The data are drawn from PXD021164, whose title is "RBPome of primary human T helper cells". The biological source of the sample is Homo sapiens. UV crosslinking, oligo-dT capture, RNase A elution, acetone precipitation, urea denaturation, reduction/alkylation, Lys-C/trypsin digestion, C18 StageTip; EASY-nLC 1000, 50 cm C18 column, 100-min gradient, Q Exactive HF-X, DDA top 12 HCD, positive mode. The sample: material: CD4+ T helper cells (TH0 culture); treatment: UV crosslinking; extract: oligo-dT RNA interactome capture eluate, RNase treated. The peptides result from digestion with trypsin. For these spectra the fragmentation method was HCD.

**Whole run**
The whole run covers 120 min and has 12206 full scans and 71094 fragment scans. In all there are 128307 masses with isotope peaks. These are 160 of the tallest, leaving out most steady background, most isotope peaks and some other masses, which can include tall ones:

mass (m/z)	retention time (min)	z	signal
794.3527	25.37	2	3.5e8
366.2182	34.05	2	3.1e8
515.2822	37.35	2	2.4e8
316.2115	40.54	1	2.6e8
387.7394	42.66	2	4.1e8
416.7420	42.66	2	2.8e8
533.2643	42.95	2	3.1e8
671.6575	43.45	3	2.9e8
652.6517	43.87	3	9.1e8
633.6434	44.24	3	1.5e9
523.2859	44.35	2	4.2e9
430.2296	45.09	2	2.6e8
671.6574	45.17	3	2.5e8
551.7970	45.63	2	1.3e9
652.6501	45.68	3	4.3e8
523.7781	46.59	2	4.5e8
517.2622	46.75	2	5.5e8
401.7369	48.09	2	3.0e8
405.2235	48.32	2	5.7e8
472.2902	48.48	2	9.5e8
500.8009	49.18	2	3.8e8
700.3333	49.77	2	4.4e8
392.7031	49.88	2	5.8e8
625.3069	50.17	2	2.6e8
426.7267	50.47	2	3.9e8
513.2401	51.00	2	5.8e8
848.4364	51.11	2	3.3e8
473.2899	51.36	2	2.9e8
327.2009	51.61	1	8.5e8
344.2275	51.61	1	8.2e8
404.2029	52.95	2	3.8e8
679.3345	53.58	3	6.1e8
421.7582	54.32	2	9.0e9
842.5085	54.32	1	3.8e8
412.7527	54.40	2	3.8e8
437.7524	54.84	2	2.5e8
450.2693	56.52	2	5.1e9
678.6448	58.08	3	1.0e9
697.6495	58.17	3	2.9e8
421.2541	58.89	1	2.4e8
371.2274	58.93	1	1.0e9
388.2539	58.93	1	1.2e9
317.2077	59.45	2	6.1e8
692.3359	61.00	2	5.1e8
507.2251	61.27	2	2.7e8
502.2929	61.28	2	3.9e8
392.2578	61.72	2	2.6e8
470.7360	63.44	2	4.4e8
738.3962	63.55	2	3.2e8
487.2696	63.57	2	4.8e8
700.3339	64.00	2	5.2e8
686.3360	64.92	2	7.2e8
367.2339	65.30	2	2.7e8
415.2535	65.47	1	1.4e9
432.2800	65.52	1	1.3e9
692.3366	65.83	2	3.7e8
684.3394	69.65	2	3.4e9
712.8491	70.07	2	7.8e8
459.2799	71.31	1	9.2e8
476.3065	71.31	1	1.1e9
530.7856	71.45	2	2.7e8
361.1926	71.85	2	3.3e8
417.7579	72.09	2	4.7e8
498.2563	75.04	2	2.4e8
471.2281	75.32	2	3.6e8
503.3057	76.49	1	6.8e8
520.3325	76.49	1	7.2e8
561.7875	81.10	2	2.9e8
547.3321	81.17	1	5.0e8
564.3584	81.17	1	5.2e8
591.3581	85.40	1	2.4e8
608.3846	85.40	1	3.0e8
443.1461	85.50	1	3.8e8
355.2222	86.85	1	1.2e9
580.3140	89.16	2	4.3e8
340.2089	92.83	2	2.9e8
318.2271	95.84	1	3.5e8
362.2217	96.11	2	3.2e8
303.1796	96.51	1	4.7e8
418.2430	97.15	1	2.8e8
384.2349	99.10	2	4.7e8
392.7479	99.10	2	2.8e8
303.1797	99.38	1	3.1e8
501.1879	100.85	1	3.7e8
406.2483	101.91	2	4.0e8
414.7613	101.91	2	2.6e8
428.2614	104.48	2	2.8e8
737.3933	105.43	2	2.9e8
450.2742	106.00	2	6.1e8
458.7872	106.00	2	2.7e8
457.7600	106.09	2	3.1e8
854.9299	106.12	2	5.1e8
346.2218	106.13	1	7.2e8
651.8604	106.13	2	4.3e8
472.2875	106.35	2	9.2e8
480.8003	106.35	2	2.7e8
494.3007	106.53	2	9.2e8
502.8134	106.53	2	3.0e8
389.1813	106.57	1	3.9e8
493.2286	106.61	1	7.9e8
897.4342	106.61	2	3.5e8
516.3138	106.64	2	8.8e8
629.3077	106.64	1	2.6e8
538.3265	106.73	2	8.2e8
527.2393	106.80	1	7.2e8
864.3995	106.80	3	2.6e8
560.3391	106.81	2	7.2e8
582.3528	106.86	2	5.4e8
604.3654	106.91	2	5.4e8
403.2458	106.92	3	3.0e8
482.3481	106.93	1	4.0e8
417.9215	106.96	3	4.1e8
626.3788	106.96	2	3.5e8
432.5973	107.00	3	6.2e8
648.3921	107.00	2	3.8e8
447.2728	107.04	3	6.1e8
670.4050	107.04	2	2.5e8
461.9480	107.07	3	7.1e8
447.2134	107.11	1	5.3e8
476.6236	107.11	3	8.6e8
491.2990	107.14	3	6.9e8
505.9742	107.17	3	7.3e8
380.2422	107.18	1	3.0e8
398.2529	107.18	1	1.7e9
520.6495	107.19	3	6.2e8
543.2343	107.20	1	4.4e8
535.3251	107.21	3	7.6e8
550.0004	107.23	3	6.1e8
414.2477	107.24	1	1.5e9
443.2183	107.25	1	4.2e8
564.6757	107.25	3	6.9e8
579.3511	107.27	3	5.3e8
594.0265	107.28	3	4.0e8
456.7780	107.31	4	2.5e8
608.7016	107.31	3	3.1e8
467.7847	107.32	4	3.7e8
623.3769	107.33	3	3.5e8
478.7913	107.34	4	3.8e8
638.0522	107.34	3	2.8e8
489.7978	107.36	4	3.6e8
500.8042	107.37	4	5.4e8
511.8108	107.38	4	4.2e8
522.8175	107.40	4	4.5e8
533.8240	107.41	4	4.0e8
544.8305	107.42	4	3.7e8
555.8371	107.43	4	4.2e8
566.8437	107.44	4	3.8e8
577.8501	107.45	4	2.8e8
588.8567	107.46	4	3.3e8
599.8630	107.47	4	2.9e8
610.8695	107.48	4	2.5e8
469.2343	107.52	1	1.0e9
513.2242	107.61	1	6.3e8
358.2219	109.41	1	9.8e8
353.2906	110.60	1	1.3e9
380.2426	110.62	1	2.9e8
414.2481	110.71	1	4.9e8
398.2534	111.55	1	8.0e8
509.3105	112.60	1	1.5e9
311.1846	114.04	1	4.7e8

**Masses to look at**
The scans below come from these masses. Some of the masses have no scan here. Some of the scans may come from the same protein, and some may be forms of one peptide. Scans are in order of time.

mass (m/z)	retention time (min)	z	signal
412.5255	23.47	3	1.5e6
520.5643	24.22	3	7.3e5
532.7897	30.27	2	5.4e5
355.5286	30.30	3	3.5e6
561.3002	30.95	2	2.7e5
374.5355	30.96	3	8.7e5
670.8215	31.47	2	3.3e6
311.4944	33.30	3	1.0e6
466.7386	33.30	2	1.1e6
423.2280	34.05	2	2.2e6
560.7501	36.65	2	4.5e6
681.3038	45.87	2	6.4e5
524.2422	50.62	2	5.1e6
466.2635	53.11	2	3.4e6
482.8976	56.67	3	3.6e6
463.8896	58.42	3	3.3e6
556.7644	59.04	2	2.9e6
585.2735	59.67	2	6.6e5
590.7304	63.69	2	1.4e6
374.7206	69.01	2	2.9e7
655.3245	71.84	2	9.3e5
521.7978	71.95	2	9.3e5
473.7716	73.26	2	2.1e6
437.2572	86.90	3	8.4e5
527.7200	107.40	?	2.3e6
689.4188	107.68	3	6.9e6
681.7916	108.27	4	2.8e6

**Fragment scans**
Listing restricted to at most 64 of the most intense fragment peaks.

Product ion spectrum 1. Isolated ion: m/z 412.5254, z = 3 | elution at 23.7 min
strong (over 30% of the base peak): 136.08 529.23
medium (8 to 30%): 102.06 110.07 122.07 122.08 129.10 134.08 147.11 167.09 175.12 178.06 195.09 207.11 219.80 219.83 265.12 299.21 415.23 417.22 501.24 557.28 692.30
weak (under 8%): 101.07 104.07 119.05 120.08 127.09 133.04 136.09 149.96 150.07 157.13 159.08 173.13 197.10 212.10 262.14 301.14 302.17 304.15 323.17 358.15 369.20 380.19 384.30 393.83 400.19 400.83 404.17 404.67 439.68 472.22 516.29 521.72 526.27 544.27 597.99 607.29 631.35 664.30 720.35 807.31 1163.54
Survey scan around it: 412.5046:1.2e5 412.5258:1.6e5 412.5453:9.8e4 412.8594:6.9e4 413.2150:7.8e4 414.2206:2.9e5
Possible peptides:
* GRE[Carbamidomethyl]EYEGPNK | 0.60
* [Carbamidomethyl]-GREEYEGPNK | 0.05
* GREE[Carbamidomethyl]YEGPNK | 0.05
Positional isomers that this scan does not fully resolve.
Protein: Splicing factor, proline- and glutamine-rich (SFPQ, P23246), if the peptide is right
Interpreted peaks for the leading candidate:
102.06	imm(E)
129.10	y1-H2O
136.08	imm(Y)
147.11	y1
197.10	b2-NH3
265.12	b4++
400.19	b3
415.23	y4
439.68	b7++
501.24	a4
526.27	y5-H2O
529.23	b4
544.27	y5
664.30	a5
692.30	b5

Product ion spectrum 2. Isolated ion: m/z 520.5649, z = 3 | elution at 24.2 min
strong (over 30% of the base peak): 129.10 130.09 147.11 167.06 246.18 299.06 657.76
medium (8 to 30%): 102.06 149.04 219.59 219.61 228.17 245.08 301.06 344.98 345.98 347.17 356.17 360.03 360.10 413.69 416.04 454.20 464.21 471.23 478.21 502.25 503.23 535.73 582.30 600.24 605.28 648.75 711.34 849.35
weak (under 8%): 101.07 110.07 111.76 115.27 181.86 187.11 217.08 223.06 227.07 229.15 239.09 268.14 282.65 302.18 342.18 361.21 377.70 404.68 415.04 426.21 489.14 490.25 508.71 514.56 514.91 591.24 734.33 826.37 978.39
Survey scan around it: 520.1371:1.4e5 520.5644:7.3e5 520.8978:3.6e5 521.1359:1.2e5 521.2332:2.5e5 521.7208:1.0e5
Possible peptides:
* [Gln->pyro-Glu]-QRGEKEDEDEDVK | 0.99
Protein: A-kinase anchor protein 8 (AKAP8, O43823)
Interpreted peaks:
101.07	imm(Q)
102.06	imm(E)
129.10	y1-H2O
130.09	y1-NH3
147.11	y1
217.08	internal-ED-CO
227.07	internal-ED-H2O
228.17	y2-H2O
229.15	y2-NH3
245.08	internal-ED
246.18	y2
268.14	b2
282.65	b5-H2O++
347.17	b6-H2O++
356.17	b6++
360.10	internal-DED
361.21	y3
404.68	b7-H2O++
413.69	b7++
426.21	a4
454.20	b4
478.21	b8++
490.25	y4
514.56	prec-H2O+++
535.73	b9++
582.30	b5
591.24	b10-H2O++
600.24	b10++
605.28	y5
648.75	b11-H2O++
657.76	b11++
711.34	b6
734.33	y6
826.37	b7
849.35	y7
978.39	y8

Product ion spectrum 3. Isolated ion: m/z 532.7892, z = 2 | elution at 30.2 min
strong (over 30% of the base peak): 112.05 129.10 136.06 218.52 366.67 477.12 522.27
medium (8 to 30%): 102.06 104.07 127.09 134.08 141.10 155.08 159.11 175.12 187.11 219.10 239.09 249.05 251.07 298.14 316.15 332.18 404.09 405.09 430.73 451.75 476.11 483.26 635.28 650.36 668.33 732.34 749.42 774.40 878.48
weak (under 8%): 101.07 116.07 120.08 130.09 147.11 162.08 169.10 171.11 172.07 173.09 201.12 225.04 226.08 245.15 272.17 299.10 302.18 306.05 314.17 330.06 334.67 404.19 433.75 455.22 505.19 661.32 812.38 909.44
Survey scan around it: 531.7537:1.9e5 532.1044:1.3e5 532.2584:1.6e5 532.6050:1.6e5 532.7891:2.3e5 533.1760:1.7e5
Possible peptides:
* VSEVKPSYR | 0.99
Protein: Transcriptional regulator protein Pur-beta (PURB, Q96QR8)
Interpreted peaks:
102.06	imm(E)
159.11	a2
169.10	b2-H2O
175.12	y1
187.11	b2
298.14	b3-H2O
316.15	b3
430.73	y7-H2O++
483.26	y8++
522.27	y4
650.36	y5
749.42	y6
878.48	y7

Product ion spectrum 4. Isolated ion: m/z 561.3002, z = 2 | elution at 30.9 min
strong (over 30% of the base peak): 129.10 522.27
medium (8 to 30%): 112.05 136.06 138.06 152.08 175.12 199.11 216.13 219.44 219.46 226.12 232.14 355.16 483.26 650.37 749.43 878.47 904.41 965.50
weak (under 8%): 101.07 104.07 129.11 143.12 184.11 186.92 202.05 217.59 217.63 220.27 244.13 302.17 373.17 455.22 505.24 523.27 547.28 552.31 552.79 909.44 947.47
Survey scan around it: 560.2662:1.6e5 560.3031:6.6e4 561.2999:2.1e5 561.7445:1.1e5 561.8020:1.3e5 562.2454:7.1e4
Relative to scan 3, the neutral mass is about 57.02 Da heavier. Shared peaks include that scan's y1, y4, y5, y6, y7 and y8++. Moved by the same mass: that scan's b2 to 244.13, b3 to 373.17.
Possible peptides:
* [Carbamidomethyl]-VSEVKPSYR | 0.85
Protein: Transcriptional regulator protein Pur-beta (PURB, Q96QR8)
Interpreted peaks:
129.10	a1
129.11	imm(R)
175.12	y1
216.13	a2
226.12	b2-H2O
244.13	b2
355.16	b3-H2O
373.17	b3
483.26	y8++
505.24	y4-NH3
522.27	y4
552.79	prec-NH3++
650.37	y5
749.43	y6
878.47	y7
947.47	b8
965.50	y8

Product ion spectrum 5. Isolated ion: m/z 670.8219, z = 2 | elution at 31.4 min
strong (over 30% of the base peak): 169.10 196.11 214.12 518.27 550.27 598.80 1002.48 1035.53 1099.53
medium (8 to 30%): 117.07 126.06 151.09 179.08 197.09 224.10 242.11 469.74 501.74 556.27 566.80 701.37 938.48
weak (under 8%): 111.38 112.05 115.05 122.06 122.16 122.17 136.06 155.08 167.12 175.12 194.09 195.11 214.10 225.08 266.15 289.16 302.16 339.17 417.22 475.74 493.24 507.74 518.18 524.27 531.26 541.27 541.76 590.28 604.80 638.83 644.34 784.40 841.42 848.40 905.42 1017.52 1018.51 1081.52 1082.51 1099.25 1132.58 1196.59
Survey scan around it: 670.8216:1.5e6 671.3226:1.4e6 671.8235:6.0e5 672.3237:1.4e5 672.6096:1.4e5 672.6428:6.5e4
Possible peptides:
* [Carbamidomethyl]-SPPPGM[Oxidation]GLNQNR | 0.75
Protein: Splicing factor, proline- and glutamine-rich (SFPQ, P23246), if the peptide is right
Interpreted peaks:
117.07	a1
155.08	internal-PG
167.12	internal-PP-CO
175.12	y1
195.11	internal-PP
214.12	a2
224.10	b2-H2O
242.11	b2
289.16	y2
339.17	b3
417.22	y3
469.74	y9-CH4SO++
493.24	b5
501.74	y9++
518.27	y10-CH4SO++
531.26	y4
541.76	y10-NH3++
550.27	y10++
566.80	y11-CH4SO++
590.28	y11-NH3++
598.80	y11++
638.83	prec-CH4SO++
644.34	y5
701.37	y6
848.40	y7
905.42	y8
938.48	y9-CH4SO
1002.48	y9
1035.53	y10-CH4SO
1082.51	y10-NH3
1099.53	y10
1196.59	y11

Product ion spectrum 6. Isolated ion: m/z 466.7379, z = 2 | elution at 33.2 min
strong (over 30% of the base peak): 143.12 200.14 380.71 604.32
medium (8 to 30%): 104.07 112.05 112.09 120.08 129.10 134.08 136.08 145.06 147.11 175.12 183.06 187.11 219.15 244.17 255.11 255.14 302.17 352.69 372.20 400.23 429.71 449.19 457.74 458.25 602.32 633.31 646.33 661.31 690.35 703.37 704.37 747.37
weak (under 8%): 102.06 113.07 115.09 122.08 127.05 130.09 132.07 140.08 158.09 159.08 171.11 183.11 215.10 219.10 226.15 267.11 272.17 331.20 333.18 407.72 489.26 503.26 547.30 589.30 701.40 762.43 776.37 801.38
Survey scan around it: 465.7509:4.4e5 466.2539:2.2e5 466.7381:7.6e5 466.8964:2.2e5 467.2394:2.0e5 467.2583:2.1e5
Possible peptides:
* [Carbamidomethyl]-DRGFGAPR | 0.55
* D[Carbamidomethyl]RGFGAPR | 0.35
Positional isomers that this scan does not fully resolve.
Protein: Probable ATP-dependent RNA helicase DDX5 (DDX5, P17844)
Interpreted peaks for the leading candidate:
112.09	imm(R-NH3)
120.08	imm(F)
145.06	a1
158.09	y1-NH3
175.12	y1
255.14	y2-NH3
272.17	y2
372.20	y7-NH3++
380.71	y7++
400.23	y4
457.74	prec-H2O++
547.30	y5
604.32	y6
633.31	a6
661.31	b6

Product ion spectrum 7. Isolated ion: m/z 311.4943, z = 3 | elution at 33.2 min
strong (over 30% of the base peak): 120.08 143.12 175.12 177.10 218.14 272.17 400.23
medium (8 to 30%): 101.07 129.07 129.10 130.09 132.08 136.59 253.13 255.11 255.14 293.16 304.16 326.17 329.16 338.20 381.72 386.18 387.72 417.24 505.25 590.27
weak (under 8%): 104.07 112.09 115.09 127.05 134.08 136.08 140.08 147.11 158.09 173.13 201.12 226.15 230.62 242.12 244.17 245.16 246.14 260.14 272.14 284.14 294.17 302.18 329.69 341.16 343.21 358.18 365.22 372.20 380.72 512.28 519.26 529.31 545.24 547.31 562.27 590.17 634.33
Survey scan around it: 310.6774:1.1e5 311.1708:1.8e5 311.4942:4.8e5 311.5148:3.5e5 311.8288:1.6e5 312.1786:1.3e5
Possible peptides:
* [Carbamidomethyl]-DRGFGAPR | 0.70
* D[Carbamidomethyl]RGFGAPR | 0.20
Positional isomers that this scan does not fully resolve.
Protein: Probable ATP-dependent RNA helicase DDX5 (DDX5, P17844)
Interpreted peaks for the leading candidate:
101.07	internal-GA-CO
112.09	imm(R-NH3)
120.08	imm(F)
129.07	internal-GA
136.59	y2++
158.09	y1-NH3
175.12	y1
272.17	y2
329.16	b2
343.21	y3
358.18	a3
372.20	y7-NH3++
380.72	y7++
386.18	b3
400.23	y4
562.27	a5
590.27	b5

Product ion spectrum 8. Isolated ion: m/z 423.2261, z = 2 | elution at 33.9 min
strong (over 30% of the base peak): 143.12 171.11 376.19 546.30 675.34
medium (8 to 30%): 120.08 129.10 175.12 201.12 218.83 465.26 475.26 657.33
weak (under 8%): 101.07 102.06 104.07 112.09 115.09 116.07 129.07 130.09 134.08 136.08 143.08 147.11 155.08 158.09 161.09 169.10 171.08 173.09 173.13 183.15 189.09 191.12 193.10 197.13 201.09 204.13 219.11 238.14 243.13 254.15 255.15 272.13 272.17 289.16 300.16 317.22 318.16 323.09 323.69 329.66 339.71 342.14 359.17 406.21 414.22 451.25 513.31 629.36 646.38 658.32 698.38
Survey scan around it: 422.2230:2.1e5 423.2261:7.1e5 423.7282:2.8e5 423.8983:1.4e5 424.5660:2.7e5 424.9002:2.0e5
Possible peptides:
* GLEAVSNR | 0.99
Protein: Roquin-1 (RC3H1, Q5TC82)
Interpreted peaks:
102.06	imm(E)
112.09	imm(R-NH3)
143.12	a2
158.09	y1-NH3
171.11	b2
173.09	internal-EA-CO
175.12	y1
201.09	internal-EA
238.14	y4++
243.13	internal-LE
289.16	y2
300.16	b3
329.66	y6-NH3++
359.17	y3-NH3
376.19	y3
414.22	prec-H2O++
475.26	y4
546.30	y5
657.33	y6-H2O
658.32	y6-NH3
675.34	y6

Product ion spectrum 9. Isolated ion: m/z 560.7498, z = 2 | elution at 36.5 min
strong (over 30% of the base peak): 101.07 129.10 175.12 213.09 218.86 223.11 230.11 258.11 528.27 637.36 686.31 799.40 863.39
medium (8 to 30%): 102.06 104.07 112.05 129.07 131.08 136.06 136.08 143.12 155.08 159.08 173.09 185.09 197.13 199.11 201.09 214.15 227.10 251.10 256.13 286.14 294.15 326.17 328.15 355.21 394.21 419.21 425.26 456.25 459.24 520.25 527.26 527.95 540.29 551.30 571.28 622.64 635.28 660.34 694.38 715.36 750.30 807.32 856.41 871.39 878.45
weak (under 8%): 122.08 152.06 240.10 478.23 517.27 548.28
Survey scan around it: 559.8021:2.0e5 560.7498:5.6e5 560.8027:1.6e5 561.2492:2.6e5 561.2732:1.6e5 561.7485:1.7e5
Possible peptides:
* [Carbamidomethyl]-AELDDTPM[Oxidation]R | 0.60
* AE[Carbamidomethyl]LDDTPM[Oxidation]R | 0.25
Positional isomers that this scan does not fully resolve.
Protein: Splicing factor, proline- and glutamine-rich (SFPQ, P23246)
Interpreted peaks for the leading candidate:
101.07	a1
102.06	imm(E)
129.07	b1
175.12	y1
230.11	a2
240.10	b2-H2O
258.11	b2
355.21	y3-CH4SO
419.21	y3
456.25	y4-CH4SO
520.25	y4
571.28	y5-CH4SO
635.28	y5
686.31	y6-CH4SO
750.30	y6
799.40	y7-CH4SO
863.39	y7

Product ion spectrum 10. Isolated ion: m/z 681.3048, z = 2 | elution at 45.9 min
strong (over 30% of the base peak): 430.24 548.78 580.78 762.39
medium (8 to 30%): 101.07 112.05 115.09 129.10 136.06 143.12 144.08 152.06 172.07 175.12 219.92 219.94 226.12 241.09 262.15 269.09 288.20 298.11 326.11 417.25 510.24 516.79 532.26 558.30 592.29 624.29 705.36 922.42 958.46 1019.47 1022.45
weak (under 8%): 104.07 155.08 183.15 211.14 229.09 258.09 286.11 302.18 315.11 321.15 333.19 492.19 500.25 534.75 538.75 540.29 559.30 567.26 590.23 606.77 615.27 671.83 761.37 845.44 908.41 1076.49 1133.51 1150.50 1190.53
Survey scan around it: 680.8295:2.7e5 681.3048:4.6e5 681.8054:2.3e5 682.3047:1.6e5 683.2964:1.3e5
Possible peptides:
* [Carbamidomethyl]-GGGGGPC[Carbamidomethyl]GFQPASR | 0.80
Protein: Transcriptional regulator protein Pur-beta (PURB, Q96QR8), if the peptide is right
Interpreted peaks:
101.07	imm(Q)
144.08	a2
155.08	internal-GP
172.07	b2
175.12	y1
226.12	internal-QP
229.09	b3
258.09	internal-PC[Carbamidomethyl]
262.15	y2
286.11	b4
333.19	y3
430.24	y4
510.24	y9++
538.75	y10++
540.29	y5-H2O
558.30	y5
567.26	y11++
615.27	y13-H2O++
624.29	y13++
705.36	y6
762.39	y7
922.42	y8
1019.47	y9
1076.49	y10
1133.51	y11
1190.53	y12

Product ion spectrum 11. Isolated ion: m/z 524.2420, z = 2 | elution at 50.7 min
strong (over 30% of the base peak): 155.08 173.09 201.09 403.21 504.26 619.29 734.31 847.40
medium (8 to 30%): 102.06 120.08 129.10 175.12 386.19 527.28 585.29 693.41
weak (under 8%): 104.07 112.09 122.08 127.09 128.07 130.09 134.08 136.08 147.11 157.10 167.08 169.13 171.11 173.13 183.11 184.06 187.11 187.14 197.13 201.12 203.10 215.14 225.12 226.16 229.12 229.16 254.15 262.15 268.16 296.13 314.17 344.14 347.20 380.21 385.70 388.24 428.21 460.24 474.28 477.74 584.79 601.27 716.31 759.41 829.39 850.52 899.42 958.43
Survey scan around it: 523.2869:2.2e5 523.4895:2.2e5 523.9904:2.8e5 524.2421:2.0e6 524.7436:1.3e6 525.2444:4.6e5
Possible peptides:
* AELDDTPMR | 0.99
Protein: Splicing factor, proline- and glutamine-rich (SFPQ, P23246)
Interpreted peaks:
102.06	imm(E)
112.09	imm(R-NH3)
173.09	a2
175.12	y1
201.09	b2
201.12	internal-LD-CO
229.12	internal-LD
314.17	b3
344.14	internal-LDD
386.19	y3-NH3
403.21	y3
504.26	y4
601.27	y5-H2O
619.29	y5
734.31	y6
829.39	y7-H2O
847.40	y7
958.43	y8-H2O

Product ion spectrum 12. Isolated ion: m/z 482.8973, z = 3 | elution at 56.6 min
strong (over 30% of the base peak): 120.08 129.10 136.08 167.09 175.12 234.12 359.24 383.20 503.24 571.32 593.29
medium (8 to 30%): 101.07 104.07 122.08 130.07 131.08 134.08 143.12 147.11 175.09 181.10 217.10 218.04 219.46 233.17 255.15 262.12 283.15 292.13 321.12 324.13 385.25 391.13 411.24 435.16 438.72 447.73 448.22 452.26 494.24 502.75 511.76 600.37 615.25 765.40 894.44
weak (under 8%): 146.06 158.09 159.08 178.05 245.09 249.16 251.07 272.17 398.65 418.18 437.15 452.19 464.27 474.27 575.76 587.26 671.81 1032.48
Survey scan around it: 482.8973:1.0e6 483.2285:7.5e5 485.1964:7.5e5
Possible peptides:
* NFYQEH[Carbamidomethyl]PDLAR | 0.90
Protein: Probable ATP-dependent RNA helicase DDX5 (DDX5, P17844)
Interpreted peaks:
101.07	imm(Q)
120.08	imm(F)
136.08	imm(Y)
158.09	y1-NH3
175.12	y1
234.12	a2
245.09	b2-NH3
262.12	b2
292.13	internal-YQ
324.13	internal-EH[Carbamidomethyl]
359.24	y3
383.20	y6++
438.72	y7-H2O++
447.73	y7++
452.19	internal-QEH[Carbamidomethyl]
474.27	y4
502.75	y8-H2O++
503.24	y8-NH3++
511.76	y8++
571.32	y5
593.29	y9++
615.25	internal-YQEH[Carbamidomethyl]
765.40	y6
894.44	y7

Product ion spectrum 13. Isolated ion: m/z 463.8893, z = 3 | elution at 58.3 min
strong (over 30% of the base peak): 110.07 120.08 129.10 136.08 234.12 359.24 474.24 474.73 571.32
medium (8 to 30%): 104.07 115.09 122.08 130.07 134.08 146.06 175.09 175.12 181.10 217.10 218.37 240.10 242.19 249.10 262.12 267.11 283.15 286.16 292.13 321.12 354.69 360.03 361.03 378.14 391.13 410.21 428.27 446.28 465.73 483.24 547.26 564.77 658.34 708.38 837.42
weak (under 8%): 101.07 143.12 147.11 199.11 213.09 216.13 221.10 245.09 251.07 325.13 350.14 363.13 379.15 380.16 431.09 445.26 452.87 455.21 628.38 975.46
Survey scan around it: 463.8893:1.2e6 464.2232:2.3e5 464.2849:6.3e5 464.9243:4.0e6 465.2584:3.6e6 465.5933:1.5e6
Relative to scan 12, the neutral mass is about 57.02 Da lighter. Recurring here: that scan's b2, y1, y3 and y5. Shifted by that mass, divided by the ion's charge: scan 12's y6 to 708.38, y6++ to 354.69, y7 to 837.42, y8++ to 483.24, y9++ to 564.77.
Possible peptides:
* NFYQEHPDLAR | 0.99
Protein: Probable ATP-dependent RNA helicase DDX5 (DDX5, P17844)
Interpreted peaks:
101.07	imm(Q)
110.07	imm(H)
120.08	imm(F)
136.08	imm(Y)
175.12	y1
213.09	internal-PD
234.12	a2
245.09	b2-NH3
249.10	internal-EH-H2O
262.12	b2
267.11	internal-EH
286.16	y5++
292.13	internal-YQ
350.14	internal-HPD
354.69	y6++
359.24	y3
410.21	y7-H2O++
474.24	y8-H2O++
474.73	y8-NH3++
483.24	y8++
564.77	y9++
571.32	y5
708.38	y6
837.42	y7

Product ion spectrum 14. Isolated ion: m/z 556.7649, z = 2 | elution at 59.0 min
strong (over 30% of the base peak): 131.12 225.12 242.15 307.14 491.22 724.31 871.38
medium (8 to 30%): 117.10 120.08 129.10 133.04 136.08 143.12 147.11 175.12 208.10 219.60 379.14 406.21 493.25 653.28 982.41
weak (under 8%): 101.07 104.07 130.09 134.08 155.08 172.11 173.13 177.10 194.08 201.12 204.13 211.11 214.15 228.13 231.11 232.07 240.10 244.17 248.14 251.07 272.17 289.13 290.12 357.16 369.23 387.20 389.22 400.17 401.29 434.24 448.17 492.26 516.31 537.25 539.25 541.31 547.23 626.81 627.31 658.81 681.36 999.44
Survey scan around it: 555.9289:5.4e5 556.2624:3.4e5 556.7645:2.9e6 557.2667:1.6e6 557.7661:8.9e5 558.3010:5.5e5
Possible peptides:
* IQFAC[Carbamidomethyl]SVC[Carbamidomethyl]K | 0.99
Protein: A-kinase anchor protein 8 (AKAP8, O43823)
Interpreted peaks:
101.07	imm(Q)
120.08	imm(F)
129.10	y1-H2O
130.09	y1-NH3
133.04	imm(C(cam))
147.11	y1
214.15	a2
225.12	b2-NH3
232.07	internal-AC[Carbamidomethyl]
242.15	b2
289.13	y2-H2O
290.12	y2-NH3
307.14	y2
379.14	internal-FAC[Carbamidomethyl]
389.22	b3
406.21	y3
491.22	y8-H2O++
493.25	y4
653.28	y5
724.31	y6
871.38	y7
982.41	y8-NH3
999.44	y8

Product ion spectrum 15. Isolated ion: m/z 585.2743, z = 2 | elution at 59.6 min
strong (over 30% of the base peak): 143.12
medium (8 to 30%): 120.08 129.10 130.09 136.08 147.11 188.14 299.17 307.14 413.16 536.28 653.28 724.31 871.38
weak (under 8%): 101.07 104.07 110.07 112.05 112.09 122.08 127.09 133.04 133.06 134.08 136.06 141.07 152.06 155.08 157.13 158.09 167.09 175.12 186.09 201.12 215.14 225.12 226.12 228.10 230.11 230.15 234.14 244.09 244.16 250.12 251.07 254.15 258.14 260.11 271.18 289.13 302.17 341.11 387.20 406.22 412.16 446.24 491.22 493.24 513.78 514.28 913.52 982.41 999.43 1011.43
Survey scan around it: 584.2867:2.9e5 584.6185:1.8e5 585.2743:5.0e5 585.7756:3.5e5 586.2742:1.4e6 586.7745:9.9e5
Relative to scan 14, this peptide measures about 57.02 Da heavier. Shared peaks include that scan's y1, y2, y3, y4, y5, y6, y7 and y8. Shifted by that mass: scan 14's b2 to 299.17, b3 to 446.24.
Possible peptides:
* [Carbamidomethyl]-IQFAC[Carbamidomethyl]SVC[Carbamidomethyl]K | 0.90
Protein: A-kinase anchor protein 8 (AKAP8, O43823)
Interpreted peaks:
101.07	imm(Q)
120.08	imm(F)
129.10	y1-H2O
130.09	y1-NH3
133.04	imm(C(cam))
143.12	a1
147.11	y1
260.11	internal-VC[Carbamidomethyl]
271.18	a2
289.13	y2-H2O
299.17	b2
307.14	y2
406.22	y3
446.24	b3
491.22	y8-H2O++
493.24	y4
653.28	y5
724.31	y6
871.38	y7
982.41	y8-NH3
999.43	y8

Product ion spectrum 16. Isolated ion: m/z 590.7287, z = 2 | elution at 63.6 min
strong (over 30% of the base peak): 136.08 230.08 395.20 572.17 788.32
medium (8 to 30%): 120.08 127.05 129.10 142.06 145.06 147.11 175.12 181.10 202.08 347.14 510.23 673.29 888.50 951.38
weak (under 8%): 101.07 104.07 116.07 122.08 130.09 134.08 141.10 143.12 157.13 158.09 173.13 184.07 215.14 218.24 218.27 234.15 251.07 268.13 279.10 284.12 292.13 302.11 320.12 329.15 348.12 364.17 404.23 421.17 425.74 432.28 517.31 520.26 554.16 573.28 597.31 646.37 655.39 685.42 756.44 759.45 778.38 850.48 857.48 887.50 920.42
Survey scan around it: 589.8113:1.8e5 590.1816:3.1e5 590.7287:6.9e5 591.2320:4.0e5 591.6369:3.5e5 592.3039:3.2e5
Possible peptides:
* [Carbamidomethyl]-DGYDYDGYR | 0.45
* D[Carbamidomethyl]GYDYDGYR | 0.25
Positional isomers that this scan does not fully resolve.
Protein: Serine/arginine-rich splicing factor 1 (SRSF1, Q07955), if the peptide is right
Interpreted peaks for the leading candidate:
136.08	imm(Y)
145.06	a1
158.09	y1-NH3
175.12	y1
202.08	a2
230.08	b2
395.20	y3
510.23	y4
673.29	y5
788.32	y6
951.38	y7

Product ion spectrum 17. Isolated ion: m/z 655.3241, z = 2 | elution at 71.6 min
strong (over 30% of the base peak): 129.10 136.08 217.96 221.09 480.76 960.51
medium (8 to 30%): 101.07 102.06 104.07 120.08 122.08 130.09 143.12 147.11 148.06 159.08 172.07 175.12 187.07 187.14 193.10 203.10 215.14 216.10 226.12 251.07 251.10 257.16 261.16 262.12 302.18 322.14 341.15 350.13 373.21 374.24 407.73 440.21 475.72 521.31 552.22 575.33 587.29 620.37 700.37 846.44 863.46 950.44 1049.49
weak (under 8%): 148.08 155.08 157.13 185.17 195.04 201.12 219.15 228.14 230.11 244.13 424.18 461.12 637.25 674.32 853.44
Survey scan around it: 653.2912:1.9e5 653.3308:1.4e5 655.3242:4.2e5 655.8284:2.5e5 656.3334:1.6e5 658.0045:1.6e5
Possible peptides:
* YGEPGE[Carbamidomethyl]VFINK | 0.75
Protein: Splicing factor, proline- and glutamine-rich (SFPQ, P23246), if the peptide is right
Interpreted peaks:
102.06	imm(E)
120.08	imm(F)
129.10	y1-H2O
130.09	y1-NH3
136.08	imm(Y)
147.11	y1
155.08	internal-PG
159.08	internal-GE-CO
187.07	internal-GE
193.10	a2
221.09	b2
228.14	internal-IN
244.13	y2-NH3
261.16	y2
302.18	y5-NH3++
322.14	a3
341.15	internal-PGE[Carbamidomethyl]
350.13	b3
374.24	y3
440.21	internal-PGE[Carbamidomethyl]V
480.76	y8++
521.31	y4
620.37	y5
700.37	internal-PGE[Carbamidomethyl]VFI
846.44	y7-NH3
863.46	y7
960.51	y8
1049.49	b9

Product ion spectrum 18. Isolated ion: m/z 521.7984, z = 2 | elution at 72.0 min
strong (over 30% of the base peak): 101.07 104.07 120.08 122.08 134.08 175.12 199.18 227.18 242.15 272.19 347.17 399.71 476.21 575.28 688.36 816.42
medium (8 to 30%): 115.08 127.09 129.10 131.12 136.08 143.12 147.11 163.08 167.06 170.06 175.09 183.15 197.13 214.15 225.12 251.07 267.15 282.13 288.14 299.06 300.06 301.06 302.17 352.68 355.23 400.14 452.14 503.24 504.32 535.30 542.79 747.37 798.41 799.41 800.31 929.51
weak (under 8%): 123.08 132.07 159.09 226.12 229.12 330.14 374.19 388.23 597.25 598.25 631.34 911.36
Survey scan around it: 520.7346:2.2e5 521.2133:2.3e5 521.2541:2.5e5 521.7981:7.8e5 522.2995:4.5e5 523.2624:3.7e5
Possible peptides:
* LLQLVED[Carbamidomethyl]R | 0.75
Protein: Probable ATP-dependent RNA helicase DDX5 (DDX5, P17844), if the peptide is right
Interpreted peaks:
101.07	imm(Q)
175.12	y1
199.18	a2
214.15	internal-LQ-CO
227.18	b2
229.12	internal-VE
242.15	internal-LQ
288.14	y4++
330.14	y2-NH3
347.17	y2
355.23	b3
399.71	y6-H2O++
476.21	y3
575.28	y4
688.36	y5
798.41	y6-H2O
816.42	y6
929.51	y7

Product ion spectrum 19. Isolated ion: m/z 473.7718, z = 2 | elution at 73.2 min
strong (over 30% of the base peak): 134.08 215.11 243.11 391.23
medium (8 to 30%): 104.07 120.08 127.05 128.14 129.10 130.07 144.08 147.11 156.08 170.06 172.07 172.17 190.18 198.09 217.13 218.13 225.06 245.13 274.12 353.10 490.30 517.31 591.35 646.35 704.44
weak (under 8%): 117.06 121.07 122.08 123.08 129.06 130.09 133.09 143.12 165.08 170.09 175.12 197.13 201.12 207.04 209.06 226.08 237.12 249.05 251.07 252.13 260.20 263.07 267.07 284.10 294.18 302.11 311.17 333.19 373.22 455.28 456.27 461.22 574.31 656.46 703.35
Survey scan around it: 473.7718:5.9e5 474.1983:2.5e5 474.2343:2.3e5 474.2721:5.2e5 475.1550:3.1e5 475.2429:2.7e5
Possible peptides:
* [Carbamidomethyl]-NAITVPFK | 0.85
Protein: Transcriptional regulator protein Pur-beta (PURB, Q96QR8)
Interpreted peaks:
120.08	imm(F)
129.10	y1-H2O
130.09	y1-NH3
144.08	a1
147.11	y1
172.07	b1
197.13	internal-VP
201.12	internal-TV
215.11	a2
217.13	internal-PF-CO
226.08	b2-NH3
243.11	b2
245.13	internal-PF
294.18	y2
373.22	y3-H2O
391.23	y3
490.30	y4
591.35	y5
704.44	y6

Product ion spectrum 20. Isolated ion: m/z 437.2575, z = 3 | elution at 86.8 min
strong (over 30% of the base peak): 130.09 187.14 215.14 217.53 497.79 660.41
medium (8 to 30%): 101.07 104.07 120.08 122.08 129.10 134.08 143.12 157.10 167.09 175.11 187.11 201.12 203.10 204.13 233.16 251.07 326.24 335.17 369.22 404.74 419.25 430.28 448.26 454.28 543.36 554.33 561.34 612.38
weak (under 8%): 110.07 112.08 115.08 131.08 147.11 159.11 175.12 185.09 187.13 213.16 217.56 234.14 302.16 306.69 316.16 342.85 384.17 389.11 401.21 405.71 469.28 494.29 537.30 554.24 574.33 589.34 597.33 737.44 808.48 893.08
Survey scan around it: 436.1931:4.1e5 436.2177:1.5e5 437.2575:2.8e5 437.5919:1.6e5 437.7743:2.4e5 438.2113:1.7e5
Possible peptides:
* TTISVAH[Carbamidomethyl]LLAAR | 0.90
Protein: Protein FAM98A (FAM98A, Q8NCA5)
Interpreted peaks:
110.07	imm(H)
175.11	a2
175.12	y1
185.09	b2-H2O
203.10	b2
369.22	y6++
404.74	y7++
430.28	y4
454.28	y8++
497.79	y9++
543.36	y5
554.33	y10++
737.44	y6
808.48	y7

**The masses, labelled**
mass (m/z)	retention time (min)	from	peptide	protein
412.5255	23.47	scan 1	GRE[Carbamidomethyl]EYEGPNK (uncertain)	SFPQ, if the peptide is right
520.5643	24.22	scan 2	[Gln->pyro-Glu]-QRGEKEDEDEDVK	AKAP8
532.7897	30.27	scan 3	VSEVKPSYR	PURB
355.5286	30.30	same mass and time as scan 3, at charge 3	VSEVKPSYR	PURB
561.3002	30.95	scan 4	[Carbamidomethyl]-VSEVKPSYR	PURB
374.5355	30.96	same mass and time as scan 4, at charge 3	[Carbamidomethyl]-VSEVKPSYR	PURB
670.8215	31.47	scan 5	[Carbamidomethyl]-SPPPGM[Oxidation]GLNQNR (uncertain)	SFPQ, if the peptide is right
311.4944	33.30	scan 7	[Carbamidomethyl]-DRGFGAPR (site uncertain)	DDX5
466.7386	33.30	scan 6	[Carbamidomethyl]-DRGFGAPR (site uncertain)	DDX5
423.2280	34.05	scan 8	GLEAVSNR	RC3H1
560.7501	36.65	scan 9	[Carbamidomethyl]-AELDDTPM[Oxidation]R (site uncertain)	SFPQ
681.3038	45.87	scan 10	[Carbamidomethyl]-GGGGGPC[Carbamidomethyl]GFQPASR (uncertain)	PURB, if the peptide is right
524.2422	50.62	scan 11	AELDDTPMR	SFPQ
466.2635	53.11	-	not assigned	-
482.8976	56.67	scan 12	NFYQEH[Carbamidomethyl]PDLAR	DDX5
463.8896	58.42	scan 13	NFYQEHPDLAR	DDX5
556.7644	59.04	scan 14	IQFAC[Carbamidomethyl]SVC[Carbamidomethyl]K	AKAP8
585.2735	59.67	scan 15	[Carbamidomethyl]-IQFAC[Carbamidomethyl]SVC[Carbamidomethyl]K	AKAP8
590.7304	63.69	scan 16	[Carbamidomethyl]-DGYDYDGYR (only a guess)	SRSF1, if the peptide is right
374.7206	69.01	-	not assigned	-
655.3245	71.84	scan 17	YGEPGE[Carbamidomethyl]VFINK (uncertain)	SFPQ, if the peptide is right
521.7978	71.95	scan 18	LLQLVED[Carbamidomethyl]R (uncertain)	DDX5, if the peptide is right
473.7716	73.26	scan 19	[Carbamidomethyl]-NAITVPFK	PURB
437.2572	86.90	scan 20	TTISVAH[Carbamidomethyl]LLAAR	FAM98A
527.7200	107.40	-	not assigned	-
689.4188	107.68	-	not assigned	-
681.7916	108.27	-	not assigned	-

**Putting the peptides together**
- Scans 2, 14 and 15: 2 peptides of A-kinase anchor protein 8 (AKAP8, O43823). These scans cover residues 356-368 and 388-396 of its 692 residues.
- Scans 3, 4 and 19: 2 peptides of Transcriptional regulator protein Pur-beta (PURB, Q96QR8). These scans cover residues 247-263 of its 312 residues. Scan 10 may belong here too.
- Scans 6, 7, 12 and 13: 2 peptides of Probable ATP-dependent RNA helicase DDX5 (DDX5, P17844). These scans cover residues 13-20 and 57-67 of its 614 residues. Scan 18 may belong here too.